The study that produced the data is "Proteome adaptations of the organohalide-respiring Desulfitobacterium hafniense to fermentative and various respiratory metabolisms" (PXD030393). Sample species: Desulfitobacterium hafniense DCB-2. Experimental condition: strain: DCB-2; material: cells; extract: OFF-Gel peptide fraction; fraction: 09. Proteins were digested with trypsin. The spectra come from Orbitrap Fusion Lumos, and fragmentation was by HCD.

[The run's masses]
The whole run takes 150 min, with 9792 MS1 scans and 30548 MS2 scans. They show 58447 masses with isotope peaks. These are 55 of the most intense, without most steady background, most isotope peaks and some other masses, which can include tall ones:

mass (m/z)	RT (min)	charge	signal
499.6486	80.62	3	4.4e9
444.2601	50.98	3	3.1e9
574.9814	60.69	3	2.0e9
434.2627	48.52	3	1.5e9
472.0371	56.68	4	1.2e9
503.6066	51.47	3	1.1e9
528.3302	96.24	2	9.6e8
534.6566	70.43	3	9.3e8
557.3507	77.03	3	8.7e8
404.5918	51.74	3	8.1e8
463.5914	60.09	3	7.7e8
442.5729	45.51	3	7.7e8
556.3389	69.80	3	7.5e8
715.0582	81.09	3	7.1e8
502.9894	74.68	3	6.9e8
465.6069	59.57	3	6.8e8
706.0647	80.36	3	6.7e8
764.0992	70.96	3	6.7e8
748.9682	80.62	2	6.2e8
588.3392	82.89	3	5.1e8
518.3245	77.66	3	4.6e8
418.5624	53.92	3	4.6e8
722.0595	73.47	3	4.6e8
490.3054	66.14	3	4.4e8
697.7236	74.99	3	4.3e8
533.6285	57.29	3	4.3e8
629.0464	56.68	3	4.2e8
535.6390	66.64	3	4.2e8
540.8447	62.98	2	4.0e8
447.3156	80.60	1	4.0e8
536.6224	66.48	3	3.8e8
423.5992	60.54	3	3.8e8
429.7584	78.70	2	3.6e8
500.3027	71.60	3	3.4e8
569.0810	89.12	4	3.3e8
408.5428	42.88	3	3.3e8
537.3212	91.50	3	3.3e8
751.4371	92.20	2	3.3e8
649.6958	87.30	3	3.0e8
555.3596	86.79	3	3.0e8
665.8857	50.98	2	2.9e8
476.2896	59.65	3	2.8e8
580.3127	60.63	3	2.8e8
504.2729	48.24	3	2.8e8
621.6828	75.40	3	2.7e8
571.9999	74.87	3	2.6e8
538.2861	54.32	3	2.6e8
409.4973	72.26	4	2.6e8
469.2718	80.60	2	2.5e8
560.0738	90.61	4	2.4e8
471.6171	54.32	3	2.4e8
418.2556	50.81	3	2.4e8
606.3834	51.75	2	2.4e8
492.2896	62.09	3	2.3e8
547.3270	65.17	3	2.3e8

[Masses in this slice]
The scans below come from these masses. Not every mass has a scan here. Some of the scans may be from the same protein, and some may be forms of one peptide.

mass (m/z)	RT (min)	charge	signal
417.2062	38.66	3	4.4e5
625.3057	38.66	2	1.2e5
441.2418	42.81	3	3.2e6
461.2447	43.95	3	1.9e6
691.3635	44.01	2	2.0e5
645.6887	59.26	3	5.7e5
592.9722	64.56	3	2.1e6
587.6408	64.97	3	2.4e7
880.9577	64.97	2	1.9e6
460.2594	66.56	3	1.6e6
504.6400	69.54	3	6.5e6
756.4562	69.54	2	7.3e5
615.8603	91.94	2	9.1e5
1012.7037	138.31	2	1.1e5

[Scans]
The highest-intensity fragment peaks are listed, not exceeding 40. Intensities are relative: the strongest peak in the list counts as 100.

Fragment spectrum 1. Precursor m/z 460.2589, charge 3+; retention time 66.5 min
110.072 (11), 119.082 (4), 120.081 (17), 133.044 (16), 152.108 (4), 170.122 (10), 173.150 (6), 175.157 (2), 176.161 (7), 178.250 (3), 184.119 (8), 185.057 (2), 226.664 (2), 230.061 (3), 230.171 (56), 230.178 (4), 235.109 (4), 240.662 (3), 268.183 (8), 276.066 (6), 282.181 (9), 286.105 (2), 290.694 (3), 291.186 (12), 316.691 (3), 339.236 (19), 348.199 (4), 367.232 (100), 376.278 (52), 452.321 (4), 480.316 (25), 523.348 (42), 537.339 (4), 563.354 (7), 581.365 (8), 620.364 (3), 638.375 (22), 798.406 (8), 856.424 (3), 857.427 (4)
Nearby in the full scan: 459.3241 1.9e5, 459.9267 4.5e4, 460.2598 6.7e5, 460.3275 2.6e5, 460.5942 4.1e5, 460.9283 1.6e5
Proposed peptide: (+229.16)-HLTC(+57.02)DFK(+229.16) (very strong)
Assigned peaks: 367.232 is b1; 230.171 is intact tag; 376.278 is y1; 523.348 is y2; 480.316 is b2; 638.375 is y3; 339.236 is a1; 120.081 is imm. F; 133.044 is imm. C(cam); 291.186 is b3 2+; 110.072 is imm. H; 282.181 is b3-H2O 2+; 798.406 is y4; 581.365 is b3; 184.119 is b1 2+; 563.354 is b3-H2O; 276.066 is internal-C(+57.02)D; 452.321 is a2; 857.427 is b5 isotope; 856.424 is b5; 240.662 is b2 2+; 620.364 is y3-H2O

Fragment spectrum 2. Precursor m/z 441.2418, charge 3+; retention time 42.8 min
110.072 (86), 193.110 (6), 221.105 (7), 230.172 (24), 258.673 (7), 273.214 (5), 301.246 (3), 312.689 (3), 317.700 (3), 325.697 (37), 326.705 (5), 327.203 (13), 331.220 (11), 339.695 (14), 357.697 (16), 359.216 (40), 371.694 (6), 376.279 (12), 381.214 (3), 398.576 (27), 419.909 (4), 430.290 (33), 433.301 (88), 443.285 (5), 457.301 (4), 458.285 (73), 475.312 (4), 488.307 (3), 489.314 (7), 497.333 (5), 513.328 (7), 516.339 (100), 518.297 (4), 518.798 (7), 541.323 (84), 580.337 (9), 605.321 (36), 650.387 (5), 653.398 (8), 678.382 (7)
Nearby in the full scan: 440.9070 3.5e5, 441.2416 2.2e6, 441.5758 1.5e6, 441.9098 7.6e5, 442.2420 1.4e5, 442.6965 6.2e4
Proposed peptide: (+229.16)-EVM(+15.99)HM(+15.99)GK(+229.16) (very strong)
Assigned peaks: 516.339 is y3-CH4SO; 433.301 is y2; 110.072 is imm. H; 541.323 is b3-CH4SO; 458.285 is b2; 359.216 is b1; 605.321 is b3; 430.290 is a2; 230.172 is intact tag; 376.279 is y1; 331.220 is a1; 580.337 is y3; 653.398 is y4-CH4SO; 678.382 is b4-CH4SO; 371.694 is b4 2+; 419.909 is parent-CH4SO 3+

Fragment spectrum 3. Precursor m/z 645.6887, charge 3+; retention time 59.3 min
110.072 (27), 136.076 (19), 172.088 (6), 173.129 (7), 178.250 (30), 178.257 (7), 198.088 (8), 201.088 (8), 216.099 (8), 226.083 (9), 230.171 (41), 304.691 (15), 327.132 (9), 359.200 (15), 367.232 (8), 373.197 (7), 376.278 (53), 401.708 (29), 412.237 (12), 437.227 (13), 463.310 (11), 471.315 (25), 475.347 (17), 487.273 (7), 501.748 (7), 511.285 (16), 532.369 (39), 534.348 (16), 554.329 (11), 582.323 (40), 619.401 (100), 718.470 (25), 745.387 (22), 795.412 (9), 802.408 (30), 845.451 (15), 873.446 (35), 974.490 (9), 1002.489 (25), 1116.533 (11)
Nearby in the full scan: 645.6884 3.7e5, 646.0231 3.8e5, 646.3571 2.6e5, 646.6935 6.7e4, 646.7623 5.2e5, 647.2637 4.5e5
Proposed peptide: (+229.16)-HGSAYGAENTVSGVK(+229.16) (very strong)
Assigned peaks: 619.401 is y4; 376.278 is y1; 230.171 is intact tag; 582.323 is b4; 532.369 is y3; 873.446 is b7; 802.408 is b6; 401.708 is b6 2+; 110.072 is imm. H; 1002.489 is b8; 718.470 is y5; 745.387 is b5; 136.076 is imm. Y; 475.347 is y2; 511.285 is b3; 845.451 is a7; 437.227 is b7 2+; 554.329 is a4; 1116.533 is b9; 974.490 is a8; 367.232 is b1; 216.099 is internal-NT; 198.088 is internal-NT-H2O; 201.088 is internal-AE; 501.748 is b8 2+; 373.197 is b5 2+

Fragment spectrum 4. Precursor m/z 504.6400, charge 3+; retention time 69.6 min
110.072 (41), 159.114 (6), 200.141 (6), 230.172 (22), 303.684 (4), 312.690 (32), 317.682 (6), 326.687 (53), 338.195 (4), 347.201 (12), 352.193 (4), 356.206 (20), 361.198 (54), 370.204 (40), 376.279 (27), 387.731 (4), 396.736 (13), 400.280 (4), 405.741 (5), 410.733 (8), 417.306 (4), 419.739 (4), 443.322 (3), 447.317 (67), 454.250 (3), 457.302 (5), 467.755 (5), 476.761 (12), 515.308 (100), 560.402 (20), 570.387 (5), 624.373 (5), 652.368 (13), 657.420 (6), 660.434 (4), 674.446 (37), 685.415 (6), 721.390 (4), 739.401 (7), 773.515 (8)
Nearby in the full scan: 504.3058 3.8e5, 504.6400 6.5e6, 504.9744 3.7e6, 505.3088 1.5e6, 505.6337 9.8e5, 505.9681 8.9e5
Proposed peptide: (+229.16)-IGDHSVNIAK(+229.16) (very strong)
Assigned peaks: 515.308 is b3; 447.317 is y2; 361.198 is b5-H2O 2+; 326.687 is b4 2+; 110.072 is imm. H; 370.204 is b5 2+; 674.446 is y4; 376.279 is y1; 230.172 is intact tag; 560.402 is y3; 652.368 is b4; 476.761 is b7 2+; 773.515 is y5; 410.733 is b6-H2O 2+; 739.401 is b5; 317.682 is b4-H2O 2+; 657.420 is y4-NH3; 467.755 is b7-H2O 2+; 624.373 is a4; 721.390 is b5-H2O; 419.739 is b6 2+; 400.280 is b2

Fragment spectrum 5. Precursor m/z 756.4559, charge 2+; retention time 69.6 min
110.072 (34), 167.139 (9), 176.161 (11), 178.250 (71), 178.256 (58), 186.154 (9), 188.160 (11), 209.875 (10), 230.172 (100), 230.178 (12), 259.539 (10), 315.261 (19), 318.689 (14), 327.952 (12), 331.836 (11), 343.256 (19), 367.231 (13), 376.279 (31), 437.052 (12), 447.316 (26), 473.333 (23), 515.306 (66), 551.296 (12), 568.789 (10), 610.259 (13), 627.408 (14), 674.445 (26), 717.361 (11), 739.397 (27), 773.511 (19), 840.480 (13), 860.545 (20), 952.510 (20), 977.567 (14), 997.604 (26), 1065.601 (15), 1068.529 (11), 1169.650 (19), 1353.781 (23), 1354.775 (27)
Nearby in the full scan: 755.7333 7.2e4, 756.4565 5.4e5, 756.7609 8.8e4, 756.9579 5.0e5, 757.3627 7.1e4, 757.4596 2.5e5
The same neutral mass as scan 4, at another charge and at about the same time. The peaks in common include that scan's b3, b5, y1, y2, y4 and y5.
Proposed peptide: (+229.16)-IGDHSVNIAK(+229.16) (very strong)
Assigned peaks: 230.172 is intact tag; 515.306 is b3; 110.072 is imm. H; 376.279 is y1; 739.397 is b5; 447.316 is y2; 997.604 is y7; 674.445 is y4; 952.510 is b7; 860.545 is y6; 315.261 is a1; 343.256 is b1; 773.511 is y5; 1169.650 is y9; 1065.601 is b8

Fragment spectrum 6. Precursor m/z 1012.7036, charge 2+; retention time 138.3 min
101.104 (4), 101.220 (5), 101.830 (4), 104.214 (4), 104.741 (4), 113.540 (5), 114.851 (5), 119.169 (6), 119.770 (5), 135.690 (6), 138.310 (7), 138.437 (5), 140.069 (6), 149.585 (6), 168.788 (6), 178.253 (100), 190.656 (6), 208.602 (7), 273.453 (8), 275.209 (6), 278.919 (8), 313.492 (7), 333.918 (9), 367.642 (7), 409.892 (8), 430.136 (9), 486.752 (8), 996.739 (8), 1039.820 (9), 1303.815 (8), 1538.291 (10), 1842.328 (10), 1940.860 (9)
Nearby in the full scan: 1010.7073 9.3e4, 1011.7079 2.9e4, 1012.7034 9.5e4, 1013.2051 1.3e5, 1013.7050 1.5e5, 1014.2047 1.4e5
Proposed peptide: no reliable match

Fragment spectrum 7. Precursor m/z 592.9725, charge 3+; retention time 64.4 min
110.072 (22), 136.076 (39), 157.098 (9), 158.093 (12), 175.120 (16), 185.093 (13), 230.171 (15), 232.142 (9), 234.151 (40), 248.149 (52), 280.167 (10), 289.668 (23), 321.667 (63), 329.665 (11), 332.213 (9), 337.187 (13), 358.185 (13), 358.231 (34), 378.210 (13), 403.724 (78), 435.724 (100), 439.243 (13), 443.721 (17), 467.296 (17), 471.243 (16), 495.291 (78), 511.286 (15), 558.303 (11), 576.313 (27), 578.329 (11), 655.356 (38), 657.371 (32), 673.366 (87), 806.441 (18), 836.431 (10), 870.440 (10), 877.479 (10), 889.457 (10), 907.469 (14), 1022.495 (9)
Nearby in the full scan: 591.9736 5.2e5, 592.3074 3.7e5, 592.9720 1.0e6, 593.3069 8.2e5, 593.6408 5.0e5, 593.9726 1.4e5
Proposed peptide: not identified

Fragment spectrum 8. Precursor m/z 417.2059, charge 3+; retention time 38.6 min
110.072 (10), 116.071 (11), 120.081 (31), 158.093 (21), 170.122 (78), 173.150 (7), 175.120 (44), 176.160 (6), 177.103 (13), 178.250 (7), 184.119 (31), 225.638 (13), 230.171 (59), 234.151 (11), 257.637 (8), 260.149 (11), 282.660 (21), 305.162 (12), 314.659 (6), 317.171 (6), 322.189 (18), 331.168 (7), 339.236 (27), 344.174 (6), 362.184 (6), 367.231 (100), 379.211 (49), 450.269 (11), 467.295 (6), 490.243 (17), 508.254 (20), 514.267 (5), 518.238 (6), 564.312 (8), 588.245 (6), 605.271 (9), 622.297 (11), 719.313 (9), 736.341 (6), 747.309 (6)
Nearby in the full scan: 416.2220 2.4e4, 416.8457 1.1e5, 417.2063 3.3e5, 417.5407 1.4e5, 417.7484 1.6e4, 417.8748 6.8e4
Proposed peptide: (+229.16)-HM(+15.99)NNEGFR (very strong)
Assigned peaks: 367.231 is b1; 230.171 is intact tag; 379.211 is y3; 175.120 is y1; 184.119 is b1 2+; 120.081 is imm. F; 339.236 is a1; 158.093 is y1-NH3; 508.254 is y4; 322.189 is y2; 490.243 is y4-H2O; 305.162 is y2-NH3; 622.297 is y5; 450.269 is b2-CH4SO; 110.072 is imm. H; 719.313 is y6-NH3; 605.271 is y5-NH3; 257.637 is b2 2+; 564.312 is b3-CH4SO; 736.341 is y6; 314.659 is b3 2+; 362.184 is y3-NH3; 514.267 is b2

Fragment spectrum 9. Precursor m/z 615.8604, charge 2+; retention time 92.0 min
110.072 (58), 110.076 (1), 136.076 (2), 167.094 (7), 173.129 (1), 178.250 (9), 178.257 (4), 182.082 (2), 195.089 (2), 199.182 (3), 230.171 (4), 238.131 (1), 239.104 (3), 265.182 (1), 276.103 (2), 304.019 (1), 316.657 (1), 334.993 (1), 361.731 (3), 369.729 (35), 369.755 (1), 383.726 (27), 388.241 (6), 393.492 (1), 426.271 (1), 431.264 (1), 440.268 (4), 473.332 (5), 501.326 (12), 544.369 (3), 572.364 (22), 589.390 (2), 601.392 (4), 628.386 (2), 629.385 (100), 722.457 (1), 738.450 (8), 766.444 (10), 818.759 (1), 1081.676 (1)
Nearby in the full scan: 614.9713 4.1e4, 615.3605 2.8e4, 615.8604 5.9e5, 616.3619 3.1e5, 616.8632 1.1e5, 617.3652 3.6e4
Proposed peptide: (+229.16)-GTLAGHLLGY (very strong)
Assigned peaks: 629.385 is b5; 110.072 is imm. H; 383.726 is b6 2+; 572.364 is b4; 501.326 is b3; 766.444 is b6; 738.450 is a6; 167.094 is internal-GH-CO; 388.241 is b2; 473.332 is a3; 601.392 is a5; 440.268 is b7 2+; 230.171 is intact tag; 544.369 is a4; 239.104 is y2; 182.082 is y1; 136.076 is imm. Y; 195.089 is internal-GH; 431.264 is b7-H2O 2+

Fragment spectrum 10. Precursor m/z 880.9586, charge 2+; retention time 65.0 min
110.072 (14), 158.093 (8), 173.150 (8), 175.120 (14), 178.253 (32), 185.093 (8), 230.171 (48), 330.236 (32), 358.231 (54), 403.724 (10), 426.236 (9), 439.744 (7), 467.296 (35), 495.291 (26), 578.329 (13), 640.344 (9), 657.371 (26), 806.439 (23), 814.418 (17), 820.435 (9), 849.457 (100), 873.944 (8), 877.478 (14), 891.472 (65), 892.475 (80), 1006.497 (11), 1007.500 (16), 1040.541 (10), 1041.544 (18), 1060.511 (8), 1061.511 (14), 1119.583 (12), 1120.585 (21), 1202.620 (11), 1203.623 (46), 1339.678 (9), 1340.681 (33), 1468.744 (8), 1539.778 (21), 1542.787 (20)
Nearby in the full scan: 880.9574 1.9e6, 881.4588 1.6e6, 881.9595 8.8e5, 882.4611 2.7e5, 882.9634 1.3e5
Proposed peptide: (+229.16)-QHM(+15.99)LDAYPSLQGR (very strong)
Assigned peaks: 891.472 is y8; 358.231 is b1; 230.171 is intact tag; 467.296 is a2; 330.236 is a1; 657.371 is y6; 495.291 is b2; 806.439 is b5-CH4SO; 877.478 is b6-CH4SO; 175.120 is y1; 110.072 is imm. H; 578.329 is b3-CH4SO; 1119.583 is y10; 1202.620 is y11-CH4SO; 1006.497 is y9; 1040.541 is b7-CH4SO; 1339.678 is y12-CH4SO; 640.344 is y6-NH3; 820.435 is y7; 426.236 is internal-PSLQ; 158.093 is y1-NH3

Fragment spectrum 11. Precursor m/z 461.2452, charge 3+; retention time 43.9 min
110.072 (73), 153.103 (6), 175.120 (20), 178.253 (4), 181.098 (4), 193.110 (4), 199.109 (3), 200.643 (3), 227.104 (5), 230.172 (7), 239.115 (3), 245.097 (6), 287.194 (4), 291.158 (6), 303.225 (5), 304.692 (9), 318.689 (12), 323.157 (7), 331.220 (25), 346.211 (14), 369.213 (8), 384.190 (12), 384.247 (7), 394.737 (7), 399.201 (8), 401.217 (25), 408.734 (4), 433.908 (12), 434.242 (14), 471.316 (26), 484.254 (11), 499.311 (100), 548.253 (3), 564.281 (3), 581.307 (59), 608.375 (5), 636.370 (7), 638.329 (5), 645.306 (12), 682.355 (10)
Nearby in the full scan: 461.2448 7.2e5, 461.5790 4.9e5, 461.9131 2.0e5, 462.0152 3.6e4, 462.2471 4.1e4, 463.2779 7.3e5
Proposed peptide: (+229.16)-TPAHTPM(+15.99)PER (very strong)
Assigned peaks: 499.311 is b3; 110.072 is imm. H; 581.307 is y5-CH4SO; 471.316 is a3; 401.217 is y3; 331.220 is b1; 175.120 is y1; 645.306 is y5; 384.190 is y3-NH3; 318.689 is b4 2+; 484.254 is y4-CH4SO; 682.355 is y6-CH4SO; 369.213 is b5 2+; 230.172 is intact tag; 636.370 is b4; 323.157 is y5 2+; 291.158 is y5-CH4SO 2+; 245.097 is internal-PM(+15.99); 608.375 is a4; 227.104 is internal-PE; 303.225 is a1; 408.734 is b6-H2O 2+; 181.098 is internal-TP-H2O; 239.115 is internal-HT; 199.109 is internal-TP; 548.253 is y4

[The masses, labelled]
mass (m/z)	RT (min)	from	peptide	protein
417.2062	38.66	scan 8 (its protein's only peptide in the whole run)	(+229.16)-HM(+15.99)NNEGFR	Transcriptional regulator, TetR family (B8FU70) (rests on one peptide)
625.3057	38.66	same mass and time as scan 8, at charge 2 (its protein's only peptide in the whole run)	(+229.16)-HM(+15.99)NNEGFR	Transcriptional regulator, TetR family (B8FU70) (rests on one peptide)
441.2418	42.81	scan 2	(+229.16)-EVM(+15.99)HM(+15.99)GK(+229.16)	Na/Pi-cotransporter II-related protein (B8FZF8)
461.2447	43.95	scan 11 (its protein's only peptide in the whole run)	(+229.16)-TPAHTPM(+15.99)PER	ruvC (rests on one peptide)
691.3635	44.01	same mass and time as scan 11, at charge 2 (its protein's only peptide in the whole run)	(+229.16)-TPAHTPM(+15.99)PER	ruvC (rests on one peptide)
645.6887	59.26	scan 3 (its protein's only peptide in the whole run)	(+229.16)-HGSAYGAENTVSGVK(+229.16)	histidine kinase (B8FS54) (rests on one peptide)
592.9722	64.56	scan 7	no label	-
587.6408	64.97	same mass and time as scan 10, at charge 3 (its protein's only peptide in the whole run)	(+229.16)-QHM(+15.99)LDAYPSLQGR	Pyridoxamine 5'-phosphate oxidase-related FMN-binding (B8FS17) (rests on one peptide)
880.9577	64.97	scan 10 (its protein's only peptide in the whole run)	(+229.16)-QHM(+15.99)LDAYPSLQGR	Pyridoxamine 5'-phosphate oxidase-related FMN-binding (B8FS17) (rests on one peptide)
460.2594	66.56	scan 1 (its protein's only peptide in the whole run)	(+229.16)-HLTC(+57.02)DFK(+229.16)	histidine kinase (B8FX95) (rests on one peptide)
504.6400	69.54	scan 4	(+229.16)-IGDHSVNIAK(+229.16)	Na/Pi-cotransporter II-related protein (B8FZF8)
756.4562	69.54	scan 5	(+229.16)-IGDHSVNIAK(+229.16)	Na/Pi-cotransporter II-related protein (B8FZF8)
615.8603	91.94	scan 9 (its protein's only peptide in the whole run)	(+229.16)-GTLAGHLLGY	Penicillin-binding protein 2 (B8FVF1) (rests on one peptide)
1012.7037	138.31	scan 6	no label	-

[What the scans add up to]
- Scans 2, 4 and 5: 2 peptides of Na/Pi-cotransporter II-related protein (Dhaf_0173, B8FZF8). These scans cover residues 358-364 and 539-548 of its 559 residues.